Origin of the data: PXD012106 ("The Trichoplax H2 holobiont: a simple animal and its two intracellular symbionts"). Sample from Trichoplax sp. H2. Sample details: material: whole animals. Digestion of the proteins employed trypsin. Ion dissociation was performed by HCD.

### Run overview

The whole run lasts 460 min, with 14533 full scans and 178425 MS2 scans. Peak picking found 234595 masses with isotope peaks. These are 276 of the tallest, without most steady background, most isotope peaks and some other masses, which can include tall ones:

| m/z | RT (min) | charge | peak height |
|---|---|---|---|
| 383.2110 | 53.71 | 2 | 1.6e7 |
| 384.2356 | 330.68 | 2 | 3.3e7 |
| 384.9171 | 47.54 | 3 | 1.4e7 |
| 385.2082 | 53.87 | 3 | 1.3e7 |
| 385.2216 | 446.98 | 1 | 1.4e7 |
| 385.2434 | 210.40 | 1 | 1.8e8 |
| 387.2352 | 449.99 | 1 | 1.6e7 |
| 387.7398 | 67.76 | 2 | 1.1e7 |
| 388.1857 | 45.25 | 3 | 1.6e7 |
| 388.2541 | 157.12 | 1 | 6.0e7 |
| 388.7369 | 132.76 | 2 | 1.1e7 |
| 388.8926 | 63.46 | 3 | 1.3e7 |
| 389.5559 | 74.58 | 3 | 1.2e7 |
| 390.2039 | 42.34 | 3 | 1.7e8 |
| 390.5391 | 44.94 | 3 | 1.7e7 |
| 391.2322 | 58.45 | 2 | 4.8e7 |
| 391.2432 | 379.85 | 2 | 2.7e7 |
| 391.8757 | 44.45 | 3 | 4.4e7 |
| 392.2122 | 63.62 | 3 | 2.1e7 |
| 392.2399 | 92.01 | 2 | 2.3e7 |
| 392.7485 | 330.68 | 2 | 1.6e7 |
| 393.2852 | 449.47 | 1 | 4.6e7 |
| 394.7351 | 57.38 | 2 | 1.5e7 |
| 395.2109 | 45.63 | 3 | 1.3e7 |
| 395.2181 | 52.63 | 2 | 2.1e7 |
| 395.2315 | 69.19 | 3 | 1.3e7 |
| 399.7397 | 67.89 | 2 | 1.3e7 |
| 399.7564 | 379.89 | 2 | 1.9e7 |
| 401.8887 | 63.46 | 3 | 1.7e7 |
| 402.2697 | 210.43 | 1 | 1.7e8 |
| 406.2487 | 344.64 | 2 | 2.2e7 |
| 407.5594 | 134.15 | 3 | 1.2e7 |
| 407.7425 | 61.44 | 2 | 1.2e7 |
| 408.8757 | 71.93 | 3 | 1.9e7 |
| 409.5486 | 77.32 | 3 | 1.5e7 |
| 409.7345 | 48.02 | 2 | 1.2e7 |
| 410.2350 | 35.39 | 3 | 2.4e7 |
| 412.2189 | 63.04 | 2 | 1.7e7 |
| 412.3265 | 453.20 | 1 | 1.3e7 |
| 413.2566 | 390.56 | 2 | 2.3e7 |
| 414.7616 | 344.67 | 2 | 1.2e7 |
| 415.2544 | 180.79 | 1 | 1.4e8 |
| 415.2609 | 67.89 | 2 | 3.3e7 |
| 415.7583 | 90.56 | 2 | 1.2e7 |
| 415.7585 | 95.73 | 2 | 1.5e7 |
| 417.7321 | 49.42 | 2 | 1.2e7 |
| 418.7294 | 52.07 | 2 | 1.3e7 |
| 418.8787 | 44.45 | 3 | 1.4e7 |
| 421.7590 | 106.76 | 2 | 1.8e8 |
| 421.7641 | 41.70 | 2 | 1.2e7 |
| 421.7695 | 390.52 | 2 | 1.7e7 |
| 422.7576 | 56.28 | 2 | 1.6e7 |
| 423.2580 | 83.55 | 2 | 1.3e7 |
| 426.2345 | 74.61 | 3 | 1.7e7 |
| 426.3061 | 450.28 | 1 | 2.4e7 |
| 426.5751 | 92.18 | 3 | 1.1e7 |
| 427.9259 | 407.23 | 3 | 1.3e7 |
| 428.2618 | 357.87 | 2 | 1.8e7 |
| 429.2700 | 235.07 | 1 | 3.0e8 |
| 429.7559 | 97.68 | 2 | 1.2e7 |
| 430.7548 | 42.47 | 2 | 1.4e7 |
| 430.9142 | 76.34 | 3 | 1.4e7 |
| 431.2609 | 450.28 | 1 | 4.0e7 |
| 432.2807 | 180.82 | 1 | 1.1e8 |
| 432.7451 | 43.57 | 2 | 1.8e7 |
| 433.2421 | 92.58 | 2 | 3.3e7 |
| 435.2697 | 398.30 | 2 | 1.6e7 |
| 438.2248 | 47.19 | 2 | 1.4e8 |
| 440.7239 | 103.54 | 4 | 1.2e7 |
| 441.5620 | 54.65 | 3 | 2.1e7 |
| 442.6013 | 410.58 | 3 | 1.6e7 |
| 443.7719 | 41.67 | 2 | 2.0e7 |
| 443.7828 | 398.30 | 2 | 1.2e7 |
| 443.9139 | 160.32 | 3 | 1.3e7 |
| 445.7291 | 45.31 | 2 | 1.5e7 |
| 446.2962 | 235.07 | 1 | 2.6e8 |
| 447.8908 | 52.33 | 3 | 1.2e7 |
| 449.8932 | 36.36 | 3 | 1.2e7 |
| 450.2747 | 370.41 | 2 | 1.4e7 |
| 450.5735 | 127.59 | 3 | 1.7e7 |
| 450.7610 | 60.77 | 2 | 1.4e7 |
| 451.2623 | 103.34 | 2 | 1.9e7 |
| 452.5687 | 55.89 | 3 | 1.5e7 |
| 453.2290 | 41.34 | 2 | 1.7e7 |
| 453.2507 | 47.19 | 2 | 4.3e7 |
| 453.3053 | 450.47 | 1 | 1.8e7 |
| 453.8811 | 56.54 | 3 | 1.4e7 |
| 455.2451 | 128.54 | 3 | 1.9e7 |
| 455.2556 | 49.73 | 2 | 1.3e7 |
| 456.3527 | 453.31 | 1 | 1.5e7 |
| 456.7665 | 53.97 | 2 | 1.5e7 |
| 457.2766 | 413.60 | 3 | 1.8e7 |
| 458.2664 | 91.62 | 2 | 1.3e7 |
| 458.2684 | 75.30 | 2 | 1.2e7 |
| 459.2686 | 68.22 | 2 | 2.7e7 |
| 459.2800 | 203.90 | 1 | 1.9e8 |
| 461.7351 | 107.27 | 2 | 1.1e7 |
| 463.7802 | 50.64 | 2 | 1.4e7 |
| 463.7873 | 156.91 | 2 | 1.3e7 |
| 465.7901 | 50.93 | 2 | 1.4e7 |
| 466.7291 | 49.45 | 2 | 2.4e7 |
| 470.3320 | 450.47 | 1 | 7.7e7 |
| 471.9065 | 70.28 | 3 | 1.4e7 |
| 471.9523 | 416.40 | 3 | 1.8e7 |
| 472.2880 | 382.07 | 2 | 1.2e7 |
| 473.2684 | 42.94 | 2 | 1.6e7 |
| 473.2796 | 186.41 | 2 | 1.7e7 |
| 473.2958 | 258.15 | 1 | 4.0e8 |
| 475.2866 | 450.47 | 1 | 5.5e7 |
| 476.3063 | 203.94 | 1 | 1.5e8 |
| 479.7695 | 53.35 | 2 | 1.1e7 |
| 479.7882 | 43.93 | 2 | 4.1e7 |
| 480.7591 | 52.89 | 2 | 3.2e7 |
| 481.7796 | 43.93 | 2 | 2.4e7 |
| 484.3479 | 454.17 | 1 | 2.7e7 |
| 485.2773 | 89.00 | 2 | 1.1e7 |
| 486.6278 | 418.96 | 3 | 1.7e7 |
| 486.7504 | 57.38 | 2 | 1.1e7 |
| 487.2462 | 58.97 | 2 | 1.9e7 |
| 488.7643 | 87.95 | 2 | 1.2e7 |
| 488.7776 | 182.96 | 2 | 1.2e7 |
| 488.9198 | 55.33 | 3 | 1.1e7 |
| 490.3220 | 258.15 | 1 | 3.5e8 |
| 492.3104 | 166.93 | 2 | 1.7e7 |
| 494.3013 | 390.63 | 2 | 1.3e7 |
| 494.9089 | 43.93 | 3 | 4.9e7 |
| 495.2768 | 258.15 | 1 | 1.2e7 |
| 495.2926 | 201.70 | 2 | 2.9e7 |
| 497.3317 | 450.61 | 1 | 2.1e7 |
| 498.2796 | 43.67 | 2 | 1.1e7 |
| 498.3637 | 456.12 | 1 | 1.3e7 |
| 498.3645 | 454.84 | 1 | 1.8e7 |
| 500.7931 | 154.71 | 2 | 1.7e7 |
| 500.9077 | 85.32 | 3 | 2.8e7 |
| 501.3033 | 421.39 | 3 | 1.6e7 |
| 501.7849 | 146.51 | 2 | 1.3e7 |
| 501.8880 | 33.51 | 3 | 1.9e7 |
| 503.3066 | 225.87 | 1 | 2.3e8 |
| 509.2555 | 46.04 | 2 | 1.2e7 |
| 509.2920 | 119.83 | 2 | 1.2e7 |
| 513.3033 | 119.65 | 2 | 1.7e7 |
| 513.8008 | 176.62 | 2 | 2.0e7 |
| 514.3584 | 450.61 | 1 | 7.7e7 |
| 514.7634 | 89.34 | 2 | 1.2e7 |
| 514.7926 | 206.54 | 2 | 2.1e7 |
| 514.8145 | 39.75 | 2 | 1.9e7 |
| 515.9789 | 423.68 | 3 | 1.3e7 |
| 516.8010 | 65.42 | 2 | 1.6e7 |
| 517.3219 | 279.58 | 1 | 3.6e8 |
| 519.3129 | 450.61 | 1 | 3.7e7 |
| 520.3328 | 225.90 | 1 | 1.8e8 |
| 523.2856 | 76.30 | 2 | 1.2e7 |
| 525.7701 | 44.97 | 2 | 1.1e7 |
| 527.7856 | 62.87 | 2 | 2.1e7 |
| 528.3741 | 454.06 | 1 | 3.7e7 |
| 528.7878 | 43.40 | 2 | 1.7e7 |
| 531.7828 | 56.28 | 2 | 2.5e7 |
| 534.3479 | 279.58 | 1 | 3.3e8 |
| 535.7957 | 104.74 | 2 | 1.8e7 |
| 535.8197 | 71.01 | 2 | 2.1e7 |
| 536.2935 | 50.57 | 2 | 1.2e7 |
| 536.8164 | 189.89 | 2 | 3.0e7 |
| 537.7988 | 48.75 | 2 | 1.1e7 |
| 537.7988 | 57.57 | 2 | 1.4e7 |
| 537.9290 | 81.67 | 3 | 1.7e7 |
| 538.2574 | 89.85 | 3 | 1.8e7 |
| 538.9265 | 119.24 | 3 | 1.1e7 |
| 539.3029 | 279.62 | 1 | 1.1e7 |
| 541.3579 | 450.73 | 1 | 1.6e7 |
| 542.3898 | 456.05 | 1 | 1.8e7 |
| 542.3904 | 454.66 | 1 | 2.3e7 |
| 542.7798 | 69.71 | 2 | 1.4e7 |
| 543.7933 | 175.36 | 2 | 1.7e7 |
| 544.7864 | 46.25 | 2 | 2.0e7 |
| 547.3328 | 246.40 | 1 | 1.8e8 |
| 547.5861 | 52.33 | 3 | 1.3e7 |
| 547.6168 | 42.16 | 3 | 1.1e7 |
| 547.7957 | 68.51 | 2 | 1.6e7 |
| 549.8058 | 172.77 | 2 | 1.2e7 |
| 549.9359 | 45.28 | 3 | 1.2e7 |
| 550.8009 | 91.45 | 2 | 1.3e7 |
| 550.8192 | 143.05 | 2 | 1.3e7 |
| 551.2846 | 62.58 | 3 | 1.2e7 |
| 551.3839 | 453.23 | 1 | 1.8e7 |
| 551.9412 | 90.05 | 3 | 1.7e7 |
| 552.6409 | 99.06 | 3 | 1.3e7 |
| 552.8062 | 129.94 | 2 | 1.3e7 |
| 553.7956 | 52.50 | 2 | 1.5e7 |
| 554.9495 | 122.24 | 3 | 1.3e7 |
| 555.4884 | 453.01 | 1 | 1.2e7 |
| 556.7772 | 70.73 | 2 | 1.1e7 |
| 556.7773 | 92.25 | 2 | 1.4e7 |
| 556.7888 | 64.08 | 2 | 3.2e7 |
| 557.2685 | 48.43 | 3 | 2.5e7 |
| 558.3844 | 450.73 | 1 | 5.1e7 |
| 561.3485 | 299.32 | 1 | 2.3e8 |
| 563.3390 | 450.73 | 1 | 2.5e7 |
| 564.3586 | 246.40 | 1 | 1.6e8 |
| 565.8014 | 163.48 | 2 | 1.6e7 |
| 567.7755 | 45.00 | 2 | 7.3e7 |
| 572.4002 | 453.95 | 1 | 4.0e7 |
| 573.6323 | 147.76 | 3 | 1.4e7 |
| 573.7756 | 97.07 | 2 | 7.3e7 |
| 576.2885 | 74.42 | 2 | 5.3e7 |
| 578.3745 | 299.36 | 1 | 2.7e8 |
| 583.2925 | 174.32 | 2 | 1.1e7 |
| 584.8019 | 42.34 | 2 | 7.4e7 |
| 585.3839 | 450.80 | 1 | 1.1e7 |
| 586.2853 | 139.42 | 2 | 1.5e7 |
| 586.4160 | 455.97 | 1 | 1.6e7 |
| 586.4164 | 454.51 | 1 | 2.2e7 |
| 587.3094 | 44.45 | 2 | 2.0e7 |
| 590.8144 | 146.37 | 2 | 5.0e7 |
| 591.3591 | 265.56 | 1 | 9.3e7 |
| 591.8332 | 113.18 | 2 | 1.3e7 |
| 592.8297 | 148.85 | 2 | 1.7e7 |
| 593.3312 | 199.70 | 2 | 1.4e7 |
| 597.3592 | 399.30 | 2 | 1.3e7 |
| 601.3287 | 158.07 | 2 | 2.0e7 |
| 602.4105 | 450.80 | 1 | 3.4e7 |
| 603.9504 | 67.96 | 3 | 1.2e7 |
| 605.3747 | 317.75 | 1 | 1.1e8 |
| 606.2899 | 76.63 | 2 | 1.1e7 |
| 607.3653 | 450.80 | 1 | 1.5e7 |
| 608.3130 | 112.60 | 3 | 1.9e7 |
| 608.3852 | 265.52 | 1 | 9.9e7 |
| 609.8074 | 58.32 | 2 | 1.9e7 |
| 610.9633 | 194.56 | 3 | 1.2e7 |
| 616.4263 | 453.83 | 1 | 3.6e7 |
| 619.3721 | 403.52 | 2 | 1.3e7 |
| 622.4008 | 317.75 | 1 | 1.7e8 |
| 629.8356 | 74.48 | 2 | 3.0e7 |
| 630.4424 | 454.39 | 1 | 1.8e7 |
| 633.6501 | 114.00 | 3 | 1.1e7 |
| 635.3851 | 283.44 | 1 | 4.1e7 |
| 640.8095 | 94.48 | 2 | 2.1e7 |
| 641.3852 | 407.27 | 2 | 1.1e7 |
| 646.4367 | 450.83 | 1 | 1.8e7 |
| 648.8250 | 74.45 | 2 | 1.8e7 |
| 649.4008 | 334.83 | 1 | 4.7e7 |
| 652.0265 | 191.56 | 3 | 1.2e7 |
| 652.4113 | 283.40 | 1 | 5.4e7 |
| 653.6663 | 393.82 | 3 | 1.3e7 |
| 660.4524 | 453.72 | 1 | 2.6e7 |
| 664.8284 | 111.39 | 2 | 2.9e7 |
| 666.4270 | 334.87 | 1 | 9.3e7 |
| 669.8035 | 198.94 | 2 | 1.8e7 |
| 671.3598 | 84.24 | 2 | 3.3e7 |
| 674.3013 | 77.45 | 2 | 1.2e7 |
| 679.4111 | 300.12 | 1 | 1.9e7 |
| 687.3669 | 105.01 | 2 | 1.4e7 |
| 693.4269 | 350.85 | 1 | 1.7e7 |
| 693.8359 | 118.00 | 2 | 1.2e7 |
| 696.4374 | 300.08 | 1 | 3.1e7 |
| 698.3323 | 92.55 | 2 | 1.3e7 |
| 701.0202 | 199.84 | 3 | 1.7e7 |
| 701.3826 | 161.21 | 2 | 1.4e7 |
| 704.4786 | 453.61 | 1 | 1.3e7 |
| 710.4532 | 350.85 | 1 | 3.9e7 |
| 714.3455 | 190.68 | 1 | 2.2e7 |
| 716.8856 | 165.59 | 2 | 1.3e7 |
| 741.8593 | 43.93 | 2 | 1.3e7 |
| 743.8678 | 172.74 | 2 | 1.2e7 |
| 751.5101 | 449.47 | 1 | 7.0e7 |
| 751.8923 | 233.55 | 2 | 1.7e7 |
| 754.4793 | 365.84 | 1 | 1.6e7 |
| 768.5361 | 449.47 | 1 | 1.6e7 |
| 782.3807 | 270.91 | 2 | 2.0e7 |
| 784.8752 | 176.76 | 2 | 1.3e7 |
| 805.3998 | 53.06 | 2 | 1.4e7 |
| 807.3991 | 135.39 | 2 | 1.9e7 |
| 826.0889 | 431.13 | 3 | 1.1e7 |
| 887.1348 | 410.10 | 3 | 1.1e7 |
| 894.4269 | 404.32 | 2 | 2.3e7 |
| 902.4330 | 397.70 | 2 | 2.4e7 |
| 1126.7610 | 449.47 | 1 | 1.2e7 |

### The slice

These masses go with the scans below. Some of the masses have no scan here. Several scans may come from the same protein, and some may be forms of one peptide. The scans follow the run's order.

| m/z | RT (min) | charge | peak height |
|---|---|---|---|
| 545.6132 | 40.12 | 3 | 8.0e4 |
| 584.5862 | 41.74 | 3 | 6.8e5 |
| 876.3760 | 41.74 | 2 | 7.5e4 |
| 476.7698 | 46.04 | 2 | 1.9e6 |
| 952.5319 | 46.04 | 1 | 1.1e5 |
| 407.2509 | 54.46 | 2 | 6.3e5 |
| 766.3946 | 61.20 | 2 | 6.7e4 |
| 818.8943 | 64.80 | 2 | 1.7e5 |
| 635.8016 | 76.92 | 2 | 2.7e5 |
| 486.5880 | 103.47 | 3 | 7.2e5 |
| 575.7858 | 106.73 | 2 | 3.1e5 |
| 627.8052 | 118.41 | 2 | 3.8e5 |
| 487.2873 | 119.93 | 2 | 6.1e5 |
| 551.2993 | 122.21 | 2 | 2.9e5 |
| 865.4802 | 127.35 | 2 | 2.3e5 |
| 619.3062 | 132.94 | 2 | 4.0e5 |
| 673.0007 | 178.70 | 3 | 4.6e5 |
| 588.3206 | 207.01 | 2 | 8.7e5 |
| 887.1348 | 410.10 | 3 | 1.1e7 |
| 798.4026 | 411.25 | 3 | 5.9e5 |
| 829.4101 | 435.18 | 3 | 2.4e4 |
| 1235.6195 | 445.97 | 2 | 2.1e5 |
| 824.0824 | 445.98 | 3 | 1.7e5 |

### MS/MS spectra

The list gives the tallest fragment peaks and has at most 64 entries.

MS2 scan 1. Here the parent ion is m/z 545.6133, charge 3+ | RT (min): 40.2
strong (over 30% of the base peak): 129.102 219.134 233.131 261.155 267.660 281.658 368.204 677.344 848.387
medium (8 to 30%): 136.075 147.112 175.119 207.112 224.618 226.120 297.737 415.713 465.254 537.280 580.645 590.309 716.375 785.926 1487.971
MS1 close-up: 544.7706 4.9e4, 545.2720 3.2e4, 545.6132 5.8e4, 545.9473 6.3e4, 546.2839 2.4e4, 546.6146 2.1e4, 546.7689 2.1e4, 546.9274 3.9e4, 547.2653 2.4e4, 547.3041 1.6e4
Ranked matches: {"PRNPPPGNQSSIENK": "confident"}
From: SWI/SNF-related matrix-associated actin-dependent regulator of chromatin subfamily A member 5 (TRIADDRAFT_60972, B3S9N7, Trichoplax adhaerens)
Assignments:
147.112  y1
261.155  y2
590.309  y5
677.344  y6
368.204  b3
465.254  b4
233.131  b4 2+
281.658  b5 2+
716.375  b7
415.713  b8 2+
129.102  y1-H2O
224.618  b4-NH3 2+

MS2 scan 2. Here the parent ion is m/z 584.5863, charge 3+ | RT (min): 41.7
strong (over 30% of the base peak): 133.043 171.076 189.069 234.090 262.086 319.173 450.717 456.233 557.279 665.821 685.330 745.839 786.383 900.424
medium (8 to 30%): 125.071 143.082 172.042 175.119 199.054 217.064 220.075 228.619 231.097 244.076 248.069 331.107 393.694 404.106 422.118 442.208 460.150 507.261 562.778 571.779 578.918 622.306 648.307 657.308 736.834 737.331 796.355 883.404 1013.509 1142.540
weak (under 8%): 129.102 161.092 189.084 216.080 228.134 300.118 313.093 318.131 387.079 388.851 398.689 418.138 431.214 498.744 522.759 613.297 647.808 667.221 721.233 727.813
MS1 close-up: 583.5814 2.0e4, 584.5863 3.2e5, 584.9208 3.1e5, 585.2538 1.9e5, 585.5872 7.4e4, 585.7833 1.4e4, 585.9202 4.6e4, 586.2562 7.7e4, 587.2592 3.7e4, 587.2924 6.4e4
Ranked matches: {"C(+57.02)TC(+57.02)STELNTQTHGSR": "confident"}
From: Cytochrome P450 (TRIADDRAFT_29701, B3S5F2, Trichoplax adhaerens)
Assignments:
175.119  y1
319.173  y3
456.233  y4
228.619  y4 2+
557.279  y5
685.330  y6
786.383  y7
393.694  y7 2+
900.424  y8
450.717  y8 2+
1013.509  y9
507.261  y9 2+
1142.540  y10
571.779  y10 2+
622.306  y11 2+
665.821  y12 2+
745.839  y13 2+
796.355  y14 2+
262.086  b2
422.118  b3
883.404  y8-NH3
442.208  y8-NH3 2+
498.744  y9-NH3 2+
562.778  y10-H2O 2+
613.297  y11-H2O 2+
657.308  y12-NH3 2+
736.834  y13-H2O 2+
737.331  y13-NH3 2+
244.076  b2-H2O
404.106  b3-H2O
721.233  b6-H2O
133.043  a1
234.090  a2
578.918  precursor-NH3 3+
220.075  int. C(+57.02)S-CO
228.134  int. LN
231.097  int. TE
248.069  int. C(+57.02)S
300.118  int. STE-H2O
318.131  int. STE
431.214  int. STEL

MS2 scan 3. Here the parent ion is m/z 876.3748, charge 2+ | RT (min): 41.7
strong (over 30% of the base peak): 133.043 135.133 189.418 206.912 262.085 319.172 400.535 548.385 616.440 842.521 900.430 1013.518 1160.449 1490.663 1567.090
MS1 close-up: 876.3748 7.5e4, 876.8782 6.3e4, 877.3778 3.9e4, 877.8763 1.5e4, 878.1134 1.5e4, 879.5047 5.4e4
Same neutral mass as scan 2, at another charge and at about the same time. Recurring here: scan 2's b2, y3, y8 and y9.
Ranked matches: {"C(+57.02)TC(+57.02)STELNTQTHGSR": "probable"}
From: Cytochrome P450 (TRIADDRAFT_29701, B3S5F2, Trichoplax adhaerens)
Assignments:
319.172  y3
900.430  y8
1013.518  y9
1490.663  y13
262.085  b2
133.043  a1

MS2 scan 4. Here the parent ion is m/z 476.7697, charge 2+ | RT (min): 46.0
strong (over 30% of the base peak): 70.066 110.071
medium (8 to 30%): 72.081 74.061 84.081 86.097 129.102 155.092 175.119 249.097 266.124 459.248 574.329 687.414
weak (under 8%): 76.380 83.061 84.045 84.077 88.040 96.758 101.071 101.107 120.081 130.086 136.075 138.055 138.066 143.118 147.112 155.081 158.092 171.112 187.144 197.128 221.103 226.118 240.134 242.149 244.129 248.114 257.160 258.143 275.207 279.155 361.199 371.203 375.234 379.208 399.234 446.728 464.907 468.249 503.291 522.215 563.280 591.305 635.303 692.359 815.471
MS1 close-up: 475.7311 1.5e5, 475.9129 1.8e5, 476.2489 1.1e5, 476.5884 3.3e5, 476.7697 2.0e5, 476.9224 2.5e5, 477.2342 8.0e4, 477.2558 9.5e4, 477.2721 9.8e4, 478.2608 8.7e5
Ranked matches: {"HQLAQSLR": "confident"}
From: Proteasome subunit beta (TRIADDRAFT_50465, B3S239, Trichoplax adhaerens)
Assignments:
175.119  y1
375.234  y3
503.291  y4
574.329  y5
687.414  y6
815.471  y7
266.124  b2
379.208  b3
158.092  y1-NH3
279.155  y5-NH3 2+
399.234  y7-H2O 2+
248.114  b2-H2O
249.097  b2-NH3
361.199  b3-H2O
242.149  int. QL
84.045  imm Q-NH3
86.097  imm L/I
101.071  imm Q
110.071  imm H

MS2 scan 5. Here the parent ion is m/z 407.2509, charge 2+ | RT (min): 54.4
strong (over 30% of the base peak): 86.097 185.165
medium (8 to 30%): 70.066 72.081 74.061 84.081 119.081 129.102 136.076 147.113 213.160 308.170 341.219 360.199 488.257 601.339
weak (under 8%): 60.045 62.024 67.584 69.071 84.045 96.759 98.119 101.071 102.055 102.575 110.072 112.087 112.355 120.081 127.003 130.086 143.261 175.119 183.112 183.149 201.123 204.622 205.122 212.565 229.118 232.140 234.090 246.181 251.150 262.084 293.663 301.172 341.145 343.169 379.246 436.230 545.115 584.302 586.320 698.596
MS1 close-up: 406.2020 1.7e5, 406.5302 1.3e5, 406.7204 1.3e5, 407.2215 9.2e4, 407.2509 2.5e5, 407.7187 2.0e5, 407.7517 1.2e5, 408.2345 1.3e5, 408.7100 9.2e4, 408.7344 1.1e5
Ranked matches: {"IVIQQGR": "confident"}
From: SWI/SNF-related matrix-associated actin-dependent regulator of chromatin subfamily A member 5 (TRIADDRAFT_60972, B3S9N7, Trichoplax adhaerens)
Assignments:
175.119  y1
232.140  y2
360.199  y3
488.257  y4
601.339  y5
301.172  y5 2+
213.160  b2
343.169  y3-NH3
185.165  a2
341.219  int. VIQ
72.081  imm V
84.045  imm Q-NH3
86.097  imm L/I
101.071  imm Q
112.087  imm R-NH3

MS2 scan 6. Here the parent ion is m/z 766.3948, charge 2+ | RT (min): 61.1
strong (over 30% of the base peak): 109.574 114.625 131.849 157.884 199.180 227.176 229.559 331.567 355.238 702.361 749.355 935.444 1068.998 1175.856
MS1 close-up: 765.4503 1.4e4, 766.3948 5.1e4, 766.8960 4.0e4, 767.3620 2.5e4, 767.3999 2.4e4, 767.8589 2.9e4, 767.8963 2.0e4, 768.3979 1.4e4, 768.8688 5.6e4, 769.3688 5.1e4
Ranked matches: {"LLQNQSVNSTNSAR": "probable"}
From: PDZ domain-containing protein (TRIADDRAFT_52022, B3RLJ3, Trichoplax adhaerens)
Assignments:
749.355  y7
935.444  y9
227.176  b2
355.238  b3
199.180  a2

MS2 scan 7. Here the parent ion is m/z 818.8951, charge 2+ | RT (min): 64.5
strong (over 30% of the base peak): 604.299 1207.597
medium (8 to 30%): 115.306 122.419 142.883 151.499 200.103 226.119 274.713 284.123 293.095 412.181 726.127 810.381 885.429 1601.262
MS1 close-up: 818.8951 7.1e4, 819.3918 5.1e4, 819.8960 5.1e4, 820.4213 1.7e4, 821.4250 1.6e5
Ranked matches: {"QATEPPQPSPQAEEK": "probable"}
From: Uncharacterized protein (TRIADDRAFT_60595, B3S8M8, Trichoplax adhaerens)
Assignments:
604.299  y5
885.429  y8
1207.597  y11
200.103  b2
284.123  b3-NH3
412.181  b4-H2O
810.381  precursor-NH3 2+
226.119  int. PQ

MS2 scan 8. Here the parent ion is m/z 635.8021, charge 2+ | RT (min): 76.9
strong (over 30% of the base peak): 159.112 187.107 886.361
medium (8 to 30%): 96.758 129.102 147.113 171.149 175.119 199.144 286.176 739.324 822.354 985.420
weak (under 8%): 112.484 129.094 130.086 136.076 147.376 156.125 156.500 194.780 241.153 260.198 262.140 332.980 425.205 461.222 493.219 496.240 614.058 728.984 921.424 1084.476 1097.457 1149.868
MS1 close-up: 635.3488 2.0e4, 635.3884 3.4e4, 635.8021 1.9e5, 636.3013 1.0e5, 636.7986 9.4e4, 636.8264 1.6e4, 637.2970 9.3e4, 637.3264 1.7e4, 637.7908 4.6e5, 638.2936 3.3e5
Ranked matches: {"SVVVM(+15.99)NEAYDK": "confident"}
From: Proteasome subunit beta (TRIADDRAFT_50465, B3S239, Trichoplax adhaerens)
Assignments:
147.113  y1
262.140  y2
425.205  y3
496.240  y4
739.324  y6
886.361  y7
985.420  y8
493.219  y8 2+
187.107  b2
286.176  b3
129.102  y1-H2O
130.086  y1-NH3
921.424  y8-CH4SO
461.222  y8-CH4SO 2+
159.112  a2
171.149  int. VV-CO
199.144  int. VV
136.076  imm Y

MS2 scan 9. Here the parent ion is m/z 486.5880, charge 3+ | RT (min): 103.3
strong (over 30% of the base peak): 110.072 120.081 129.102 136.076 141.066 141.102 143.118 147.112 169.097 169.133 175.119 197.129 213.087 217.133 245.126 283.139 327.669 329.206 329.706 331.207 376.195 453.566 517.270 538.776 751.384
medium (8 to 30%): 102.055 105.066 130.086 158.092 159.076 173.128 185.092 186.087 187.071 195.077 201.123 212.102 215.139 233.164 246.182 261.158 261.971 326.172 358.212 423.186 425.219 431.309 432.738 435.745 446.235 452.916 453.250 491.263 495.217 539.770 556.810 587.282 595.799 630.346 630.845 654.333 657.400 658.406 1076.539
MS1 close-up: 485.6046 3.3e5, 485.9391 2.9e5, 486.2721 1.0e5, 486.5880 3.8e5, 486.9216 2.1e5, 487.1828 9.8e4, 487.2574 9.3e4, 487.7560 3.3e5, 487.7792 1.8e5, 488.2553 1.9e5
Ranked matches: {"VPANPDLPHADGVR": "confident"}
From: SWI/SNF-related matrix-associated actin-dependent regulator of chromatin subfamily A member 5 (TRIADDRAFT_60972, B3S9N7, Trichoplax adhaerens)
Assignments:
175.119  y1
331.207  y3
446.235  y4
517.270  y5
654.333  y6
327.669  y6 2+
751.384  y7
376.195  y7 2+
432.738  y8 2+
1076.539  y10
538.776  y10 2+
595.799  y11 2+
453.566  y13 3+
197.129  b2
158.092  y1-NH3
587.282  y11-NH3 2+
169.133  a2
283.139  int. PAN
326.172  int. PDL
495.217  int. PANPD
110.072  imm H

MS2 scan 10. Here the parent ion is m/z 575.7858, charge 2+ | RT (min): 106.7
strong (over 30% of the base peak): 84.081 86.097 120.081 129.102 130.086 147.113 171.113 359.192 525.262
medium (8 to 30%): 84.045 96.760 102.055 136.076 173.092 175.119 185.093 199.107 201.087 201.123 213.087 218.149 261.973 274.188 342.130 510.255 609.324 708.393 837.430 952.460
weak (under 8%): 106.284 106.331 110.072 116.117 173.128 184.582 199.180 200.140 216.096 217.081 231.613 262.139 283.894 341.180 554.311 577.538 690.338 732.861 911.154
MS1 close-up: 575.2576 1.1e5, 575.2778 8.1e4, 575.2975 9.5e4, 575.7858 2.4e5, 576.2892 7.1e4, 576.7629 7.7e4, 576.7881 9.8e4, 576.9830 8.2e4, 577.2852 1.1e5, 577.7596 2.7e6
Ranked matches: {"TPDEVVEYAK": "confident"}
From: SWI/SNF-related matrix-associated actin-dependent regulator of chromatin subfamily A member 5 (TRIADDRAFT_60972, B3S9N7, Trichoplax adhaerens)
Assignments:
147.113  y1
218.149  y2
510.255  y4
609.324  y5
708.393  y6
837.430  y7
952.460  y8
525.262  y9 2+
199.107  b2
129.102  y1-H2O
130.086  y1-NH3
200.140  y2-H2O
201.123  y2-NH3
171.113  a2
342.130  int. PDE
84.045  imm E-H2O
84.081  imm K-NH3
102.055  imm E
136.076  imm Y

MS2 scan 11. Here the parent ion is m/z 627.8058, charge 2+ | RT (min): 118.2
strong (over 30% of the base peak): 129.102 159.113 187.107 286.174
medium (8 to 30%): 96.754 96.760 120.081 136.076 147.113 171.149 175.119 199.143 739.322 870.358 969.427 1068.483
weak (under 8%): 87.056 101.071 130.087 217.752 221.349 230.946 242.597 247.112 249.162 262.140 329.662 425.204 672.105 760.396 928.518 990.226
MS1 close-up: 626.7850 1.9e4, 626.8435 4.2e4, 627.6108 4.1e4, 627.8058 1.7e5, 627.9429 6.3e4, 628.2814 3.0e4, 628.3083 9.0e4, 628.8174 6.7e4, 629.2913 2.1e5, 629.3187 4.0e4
Relative to scan 8, this peptide measures about 15.99 Da lighter. Recurring here: scan 8's b2, b3, y1, y2, y3 and y6. Moved by the same mass: that scan's y7 to 870.358, y8 to 969.427.
Ranked matches: {"SVVVMNEAYDK": "confident"}
From: Proteasome subunit beta (TRIADDRAFT_50465, B3S239, Trichoplax adhaerens)
Assignments:
147.113  y1
262.140  y2
425.204  y3
739.322  y6
870.358  y7
969.427  y8
1068.483  y9
187.107  b2
286.174  b3
129.102  y1-H2O
130.087  y1-NH3
159.113  a2
171.149  int. VV-CO
199.143  int. VV
87.056  imm N
136.076  imm Y

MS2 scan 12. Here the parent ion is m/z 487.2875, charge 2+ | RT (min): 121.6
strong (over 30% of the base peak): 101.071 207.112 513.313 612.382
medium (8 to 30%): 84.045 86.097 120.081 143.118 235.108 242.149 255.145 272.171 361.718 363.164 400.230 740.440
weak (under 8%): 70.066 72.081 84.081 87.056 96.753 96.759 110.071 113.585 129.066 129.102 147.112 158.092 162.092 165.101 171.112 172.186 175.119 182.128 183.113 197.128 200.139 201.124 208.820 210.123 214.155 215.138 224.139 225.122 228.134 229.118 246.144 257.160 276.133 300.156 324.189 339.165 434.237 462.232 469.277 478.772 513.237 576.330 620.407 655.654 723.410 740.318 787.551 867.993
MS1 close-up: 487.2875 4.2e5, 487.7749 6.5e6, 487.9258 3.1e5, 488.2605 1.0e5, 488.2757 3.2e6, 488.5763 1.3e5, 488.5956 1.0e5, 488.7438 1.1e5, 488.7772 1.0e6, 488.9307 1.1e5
Ranked matches: no confident match
Seems to contain ions of: SFQVIQPR (2+, m/z 487.77): y1 175.119, b2 235.108, y2 272.171, b3 363.164, y3 400.230, b4 462.232, y4 513.313, y5 612.382, y6 740.440

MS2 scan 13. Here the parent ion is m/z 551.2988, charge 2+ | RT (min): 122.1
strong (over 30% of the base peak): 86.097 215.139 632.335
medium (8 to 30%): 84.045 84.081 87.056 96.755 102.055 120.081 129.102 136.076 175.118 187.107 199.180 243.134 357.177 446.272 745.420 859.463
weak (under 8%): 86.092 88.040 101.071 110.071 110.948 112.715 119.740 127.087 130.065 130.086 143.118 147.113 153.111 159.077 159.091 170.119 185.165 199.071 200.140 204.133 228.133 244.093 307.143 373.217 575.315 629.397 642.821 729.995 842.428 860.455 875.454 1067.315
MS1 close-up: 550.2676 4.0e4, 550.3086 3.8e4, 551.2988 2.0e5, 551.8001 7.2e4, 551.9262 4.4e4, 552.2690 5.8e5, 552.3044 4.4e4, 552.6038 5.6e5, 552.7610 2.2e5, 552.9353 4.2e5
Ranked matches: {"LENLGESALR": "confident"}
From: SWI/SNF-related matrix-associated actin-dependent regulator of chromatin subfamily A member 5 (TRIADDRAFT_60972, B3S9N7, Trichoplax adhaerens)
Assignments:
175.118  y1
446.272  y4
575.315  y5
632.335  y6
745.420  y7
373.217  y7 2+
859.463  y8
243.134  b2
357.177  b3
215.139  a2
159.077  int. SA
200.140  int. NL-CO
228.133  int. NL
244.093  int. EN
84.045  imm E-H2O
86.097  imm L/I
87.056  imm N
102.055  imm E

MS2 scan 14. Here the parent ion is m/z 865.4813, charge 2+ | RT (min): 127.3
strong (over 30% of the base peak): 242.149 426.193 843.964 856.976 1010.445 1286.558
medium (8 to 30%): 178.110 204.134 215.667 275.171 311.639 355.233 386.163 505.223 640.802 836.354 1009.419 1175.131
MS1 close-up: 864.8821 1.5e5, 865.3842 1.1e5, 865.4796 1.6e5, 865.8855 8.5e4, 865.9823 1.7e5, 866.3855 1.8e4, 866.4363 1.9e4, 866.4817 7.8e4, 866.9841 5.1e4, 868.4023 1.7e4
Ranked matches: unassigned

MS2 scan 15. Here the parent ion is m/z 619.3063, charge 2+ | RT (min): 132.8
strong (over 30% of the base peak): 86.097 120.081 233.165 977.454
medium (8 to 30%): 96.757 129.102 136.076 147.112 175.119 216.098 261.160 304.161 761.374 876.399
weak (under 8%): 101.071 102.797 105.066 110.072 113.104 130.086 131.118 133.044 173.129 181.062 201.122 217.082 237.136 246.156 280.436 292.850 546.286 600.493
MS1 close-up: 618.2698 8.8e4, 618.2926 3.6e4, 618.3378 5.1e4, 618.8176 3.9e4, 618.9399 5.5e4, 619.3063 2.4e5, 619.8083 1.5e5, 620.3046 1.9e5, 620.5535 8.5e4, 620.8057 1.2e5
Ranked matches: {"FITDNTIEER": "confident"}
From: SWI/SNF-related matrix-associated actin-dependent regulator of chromatin subfamily A member 5 (TRIADDRAFT_60972, B3S9N7, Trichoplax adhaerens)
Assignments:
175.119  y1
304.161  y2
546.286  y4
761.374  y6
876.399  y7
977.454  y8
261.160  b2
233.165  a2
216.098  int. NT
217.082  int. TD
86.097  imm L/I
120.081  imm F

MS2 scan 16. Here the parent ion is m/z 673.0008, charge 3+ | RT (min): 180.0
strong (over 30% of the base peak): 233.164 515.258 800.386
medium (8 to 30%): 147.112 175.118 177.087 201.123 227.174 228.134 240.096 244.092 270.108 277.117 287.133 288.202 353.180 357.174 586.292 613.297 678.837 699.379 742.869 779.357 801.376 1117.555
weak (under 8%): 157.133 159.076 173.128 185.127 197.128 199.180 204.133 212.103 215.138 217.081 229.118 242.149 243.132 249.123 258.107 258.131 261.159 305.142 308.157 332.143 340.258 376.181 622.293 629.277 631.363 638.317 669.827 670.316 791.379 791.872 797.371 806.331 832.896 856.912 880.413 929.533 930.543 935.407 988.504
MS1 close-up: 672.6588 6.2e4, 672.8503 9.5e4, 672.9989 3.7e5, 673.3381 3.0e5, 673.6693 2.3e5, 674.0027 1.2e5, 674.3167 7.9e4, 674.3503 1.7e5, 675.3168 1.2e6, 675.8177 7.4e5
Ranked matches: {"FIDKDGIHETSLQDIQAS": "probable"}
From: Proteasome subunit beta (TRIADDRAFT_50465, B3S239, Trichoplax adhaerens)
Assignments:
177.087  y2
305.142  y3
261.159  b2
376.181  b3
622.293  b11 2+
678.837  b12 2+
742.869  b13 2+
800.386  b14 2+
856.912  b15 2+
159.076  y2-H2O
287.133  y3-H2O
613.297  b11-H2O 2+
669.827  b12-H2O 2+
670.316  b12-NH3 2+
791.379  b14-H2O 2+
791.872  b14-NH3 2+
233.164  a2
357.174  int. LQD

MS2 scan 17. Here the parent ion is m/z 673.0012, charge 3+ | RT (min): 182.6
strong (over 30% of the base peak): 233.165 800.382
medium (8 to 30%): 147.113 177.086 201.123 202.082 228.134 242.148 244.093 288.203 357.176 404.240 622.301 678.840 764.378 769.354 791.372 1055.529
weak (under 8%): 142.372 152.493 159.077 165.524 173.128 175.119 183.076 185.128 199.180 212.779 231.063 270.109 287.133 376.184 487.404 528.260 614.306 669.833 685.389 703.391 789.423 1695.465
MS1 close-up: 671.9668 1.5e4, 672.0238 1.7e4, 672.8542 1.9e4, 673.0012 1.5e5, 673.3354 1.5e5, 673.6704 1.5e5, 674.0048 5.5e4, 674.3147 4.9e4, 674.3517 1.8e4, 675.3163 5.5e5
Same precursor as scan 16, but 3 min later. The peaks in common include that scan's b3, b11 2+, b12 2+, b14 2+ and y2.
Ranked matches: {"FIDKDGIHETSLQDIQAS": "probable"}
From: Proteasome subunit beta (TRIADDRAFT_50465, B3S239, Trichoplax adhaerens)
Assignments:
177.086  y2
376.184  b3
789.423  b7
1055.529  b9
528.260  b9 2+
622.301  b11 2+
678.840  b12 2+
800.382  b14 2+
159.077  y2-H2O
287.133  y3-H2O
669.833  b12-H2O 2+
791.372  b14-H2O 2+
233.165  a2
173.128  int. SL-CO
201.123  int. SL
242.148  int. LQ
244.093  int. QD
357.176  int. LQD

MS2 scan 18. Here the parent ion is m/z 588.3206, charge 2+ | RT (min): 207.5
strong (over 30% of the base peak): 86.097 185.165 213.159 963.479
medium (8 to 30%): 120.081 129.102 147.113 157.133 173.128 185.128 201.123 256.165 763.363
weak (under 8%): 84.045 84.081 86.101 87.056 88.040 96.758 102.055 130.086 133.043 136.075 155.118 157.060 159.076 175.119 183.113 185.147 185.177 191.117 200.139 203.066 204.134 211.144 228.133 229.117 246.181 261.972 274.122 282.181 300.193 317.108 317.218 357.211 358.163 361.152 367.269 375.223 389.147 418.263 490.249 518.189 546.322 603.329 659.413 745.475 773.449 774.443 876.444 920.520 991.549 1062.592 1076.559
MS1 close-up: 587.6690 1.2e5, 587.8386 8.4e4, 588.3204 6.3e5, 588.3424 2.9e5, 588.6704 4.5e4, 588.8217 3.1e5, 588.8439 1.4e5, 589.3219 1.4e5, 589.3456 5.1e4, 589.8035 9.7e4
Ranked matches: {"VLSLC(+57.02)LDEVK": "confident"}
From: Proteasome subunit beta (TRIADDRAFT_50465, B3S239, Trichoplax adhaerens)
Assignments:
147.113  y1
246.181  y2
375.223  y3
490.249  y4
603.329  y5
763.363  y6
876.444  y7
963.479  y8
1076.559  y9
213.159  b2
300.193  b3
129.102  y1-H2O
130.086  y1-NH3
357.211  y3-H2O
282.181  b3-H2O
185.165  a2
173.128  int. LS-CO
183.113  int. LS-H2O
201.123  int. LS
229.117  int. LD
274.122  int. LC(+57.02)
358.163  int. LDE
361.152  int. SLC(+57.02)
389.147  int. C(+57.02)LD
518.189  int. C(+57.02)LDE
84.045  imm E-H2O
84.081  imm K-NH3
86.097  imm L/I
88.040  imm D
102.055  imm E
133.043  imm C(cam)
Likely interfering peptide: IAAFNIQTLGK (2+, m/z 588.34): b2 185.128, y2 204.134, b3 256.165, y3 317.218, y4 418.263, y5 546.322, y7 773.449, y8 920.520, y9 991.549, y10 1062.592

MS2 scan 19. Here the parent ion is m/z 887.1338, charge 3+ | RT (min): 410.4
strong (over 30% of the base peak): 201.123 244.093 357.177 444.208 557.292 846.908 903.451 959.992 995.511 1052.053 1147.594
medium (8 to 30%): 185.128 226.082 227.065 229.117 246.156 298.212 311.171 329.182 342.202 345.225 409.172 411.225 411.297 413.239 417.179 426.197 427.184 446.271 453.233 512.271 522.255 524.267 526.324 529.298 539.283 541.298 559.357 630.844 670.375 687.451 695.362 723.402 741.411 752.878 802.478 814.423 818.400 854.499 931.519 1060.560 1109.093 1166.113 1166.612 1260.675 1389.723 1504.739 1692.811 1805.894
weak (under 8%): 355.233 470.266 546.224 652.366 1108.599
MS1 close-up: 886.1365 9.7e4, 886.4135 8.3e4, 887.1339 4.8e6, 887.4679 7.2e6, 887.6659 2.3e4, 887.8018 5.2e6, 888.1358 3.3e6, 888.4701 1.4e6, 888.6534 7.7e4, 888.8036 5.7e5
Ranked matches: no reliable match

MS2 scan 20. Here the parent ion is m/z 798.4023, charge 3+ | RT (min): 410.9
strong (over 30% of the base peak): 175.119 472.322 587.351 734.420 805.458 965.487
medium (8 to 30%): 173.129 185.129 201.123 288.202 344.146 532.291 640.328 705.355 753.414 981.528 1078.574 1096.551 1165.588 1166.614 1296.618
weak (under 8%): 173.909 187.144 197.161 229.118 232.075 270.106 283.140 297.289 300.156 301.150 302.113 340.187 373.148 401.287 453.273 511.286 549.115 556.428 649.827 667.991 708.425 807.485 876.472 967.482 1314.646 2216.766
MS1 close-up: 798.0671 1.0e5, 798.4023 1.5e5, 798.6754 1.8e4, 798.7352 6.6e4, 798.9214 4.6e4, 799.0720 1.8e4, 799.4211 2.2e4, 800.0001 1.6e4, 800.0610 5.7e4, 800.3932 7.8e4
Ranked matches: {"DGKPIEILDDMSLC(+57.02)AFDAIIR via the M+1 peak": "confident"}
From: Cytochrome P450 (TRIADDRAFT_29701, B3S5F2, Trichoplax adhaerens)
Assignments:
175.119  y1
288.202  y2
401.287  y3
472.322  y4
587.351  y5
734.420  y6
805.458  y7
965.487  y8
1078.574  y9
1165.588  y10
301.150  b3
511.286  b5
640.328  b6
753.414  b7
981.528  b9
1096.551  b10
283.140  b3-H2O
705.355  b13-H2O 2+
173.129  int. SL-CO
185.129  int. AI
201.123  int. SL
229.118  int. LD
232.075  int. C(+57.02)A
300.156  int. DAI
340.187  int. PIE
344.146  int. LDD
453.273  int. PIEI

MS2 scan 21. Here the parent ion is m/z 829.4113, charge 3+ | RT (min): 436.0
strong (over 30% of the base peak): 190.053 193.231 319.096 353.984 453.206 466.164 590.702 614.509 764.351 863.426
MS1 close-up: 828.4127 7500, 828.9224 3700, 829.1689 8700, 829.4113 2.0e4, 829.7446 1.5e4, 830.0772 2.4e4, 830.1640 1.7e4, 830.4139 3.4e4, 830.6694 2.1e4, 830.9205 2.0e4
Ranked matches: {"(+42.01)-M(+15.99)EFLIGLTGEDFVLVASDSTAGR": "possible"}
From: Proteasome subunit beta (TRIADDRAFT_50465, B3S239, Trichoplax adhaerens), if the peptide is right
Assignments:
764.351  y8
863.426  y9
190.053  b1
319.096  b2
466.164  b3

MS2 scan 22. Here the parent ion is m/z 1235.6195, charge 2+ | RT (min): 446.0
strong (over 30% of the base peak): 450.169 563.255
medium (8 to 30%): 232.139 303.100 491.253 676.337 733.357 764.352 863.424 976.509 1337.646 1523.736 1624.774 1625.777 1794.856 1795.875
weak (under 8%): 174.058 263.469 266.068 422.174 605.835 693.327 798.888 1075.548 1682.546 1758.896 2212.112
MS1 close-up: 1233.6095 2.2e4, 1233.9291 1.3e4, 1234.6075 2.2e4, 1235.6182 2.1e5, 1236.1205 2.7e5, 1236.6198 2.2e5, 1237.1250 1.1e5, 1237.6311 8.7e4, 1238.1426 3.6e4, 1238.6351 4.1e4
Ranked matches: {"(+42.01)-MEFLIGLTGEDFVLVASDSTAGR": "probable"}
From: Proteasome subunit beta (TRIADDRAFT_50465, B3S239, Trichoplax adhaerens)
Assignments:
232.139  y2
491.253  y5
693.327  y7
764.352  y8
863.424  y9
976.509  y10
1337.646  y13
1523.736  y15
1624.774  y16
1794.856  y18
174.058  b1
303.100  b2
450.169  b3
563.255  b4
676.337  b5
733.357  b6
1075.548  y21-H2O 2+
422.174  a3

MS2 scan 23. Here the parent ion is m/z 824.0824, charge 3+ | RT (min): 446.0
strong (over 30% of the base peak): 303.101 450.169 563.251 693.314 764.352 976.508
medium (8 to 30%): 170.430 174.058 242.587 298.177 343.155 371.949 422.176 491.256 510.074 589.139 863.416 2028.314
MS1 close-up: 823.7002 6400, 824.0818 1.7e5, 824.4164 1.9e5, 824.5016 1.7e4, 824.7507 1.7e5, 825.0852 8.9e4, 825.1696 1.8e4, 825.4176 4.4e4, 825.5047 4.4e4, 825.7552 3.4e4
The same neutral mass as scan 22, at another charge and at about the same time. Recurring here: that scan's b2, b3, b4, y5, y7, y8, y9 and y10.
Ranked matches: {"(+42.01)-MEFLIGLTGEDFVLVASDSTAGR": "probable"}
From: Proteasome subunit beta (TRIADDRAFT_50465, B3S239, Trichoplax adhaerens)
Assignments:
491.256  y5
693.314  y7
764.352  y8
863.416  y9
976.508  y10
174.058  b1
303.101  b2
450.169  b3
563.251  b4
422.176  a3

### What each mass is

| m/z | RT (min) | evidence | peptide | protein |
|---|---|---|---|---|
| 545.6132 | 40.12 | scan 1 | PRNPPPGNQSSIENK | SWI/SNF-related matrix-associated actin-dependent regulator of chromatin subfamily A member 5 (B3S9N7) |
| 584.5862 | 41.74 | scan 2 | C(+57.02)TC(+57.02)STELNTQTHGSR | Cytochrome P450 (B3S5F2) |
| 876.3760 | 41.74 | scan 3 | C(+57.02)TC(+57.02)STELNTQTHGSR | Cytochrome P450 (B3S5F2) |
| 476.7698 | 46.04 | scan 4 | HQLAQSLR | Proteasome subunit beta (B3S239) |
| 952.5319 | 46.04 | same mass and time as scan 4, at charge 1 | HQLAQSLR | Proteasome subunit beta (B3S239) |
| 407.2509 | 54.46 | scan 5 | IVIQQGR | SWI/SNF-related matrix-associated actin-dependent regulator of chromatin subfamily A member 5 (B3S9N7) |
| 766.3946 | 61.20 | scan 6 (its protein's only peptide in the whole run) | LLQNQSVNSTNSAR | PDZ domain-containing protein (B3RLJ3) (rests on one peptide) |
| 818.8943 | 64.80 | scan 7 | QATEPPQPSPQAEEK | Uncharacterized protein (B3S8M8) |
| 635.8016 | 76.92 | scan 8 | SVVVM(+15.99)NEAYDK | Proteasome subunit beta (B3S239) |
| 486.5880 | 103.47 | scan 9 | VPANPDLPHADGVR | SWI/SNF-related matrix-associated actin-dependent regulator of chromatin subfamily A member 5 (B3S9N7) |
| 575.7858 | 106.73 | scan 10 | TPDEVVEYAK | SWI/SNF-related matrix-associated actin-dependent regulator of chromatin subfamily A member 5 (B3S9N7) |
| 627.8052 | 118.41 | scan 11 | SVVVMNEAYDK | Proteasome subunit beta (B3S239) |
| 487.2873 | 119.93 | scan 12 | unlabelled | - |
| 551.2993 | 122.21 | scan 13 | LENLGESALR | SWI/SNF-related matrix-associated actin-dependent regulator of chromatin subfamily A member 5 (B3S9N7) |
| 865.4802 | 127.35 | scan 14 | unlabelled | - |
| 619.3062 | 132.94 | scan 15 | FITDNTIEER | SWI/SNF-related matrix-associated actin-dependent regulator of chromatin subfamily A member 5 (B3S9N7) |
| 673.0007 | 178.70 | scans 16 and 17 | FIDKDGIHETSLQDIQAS | Proteasome subunit beta (B3S239) |
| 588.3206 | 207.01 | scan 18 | VLSLC(+57.02)LDEVK | Proteasome subunit beta (B3S239) |
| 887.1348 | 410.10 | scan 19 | unlabelled | - |
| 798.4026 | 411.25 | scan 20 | DGKPIEILDDMSLC(+57.02)AFDAIIR via the M+1 peak | Cytochrome P450 (B3S5F2) |
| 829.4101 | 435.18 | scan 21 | (+42.01)-M(+15.99)EFLIGLTGEDFVLVASDSTAGR (uncertain) | Proteasome subunit beta (B3S239), if the peptide is right |
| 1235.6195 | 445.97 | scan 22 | (+42.01)-MEFLIGLTGEDFVLVASDSTAGR | Proteasome subunit beta (B3S239) |
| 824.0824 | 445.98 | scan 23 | (+42.01)-MEFLIGLTGEDFVLVASDSTAGR | Proteasome subunit beta (B3S239) |

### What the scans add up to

- Scans 1, 5, 9, 10, 13 and 15: 6 peptides of SWI/SNF-related matrix-associated actin-dependent regulator of chromatin subfamily A member 5 (TRIADDRAFT_60972, B3S9N7, Trichoplax adhaerens). These scans cover residues 2-16, 551-560, 574-580, 635-644, 744-757 and 822-831 of its 1002 residues.
- Scans 2, 3 and 20: 2 peptides of Cytochrome P450 (TRIADDRAFT_29701, B3S5F2, Trichoplax adhaerens). These scans cover residues 164-199 of its 492 residues.
- Scans 4, 8, 11, 16, 17, 18, 22 and 23: 5 peptides of Proteasome subunit beta (TRIADDRAFT_50465, B3S239, Trichoplax adhaerens). These scans cover residues 1-34, 86-93, 159-168 and 182-199 of its 199 residues. Scan 21 may belong here too.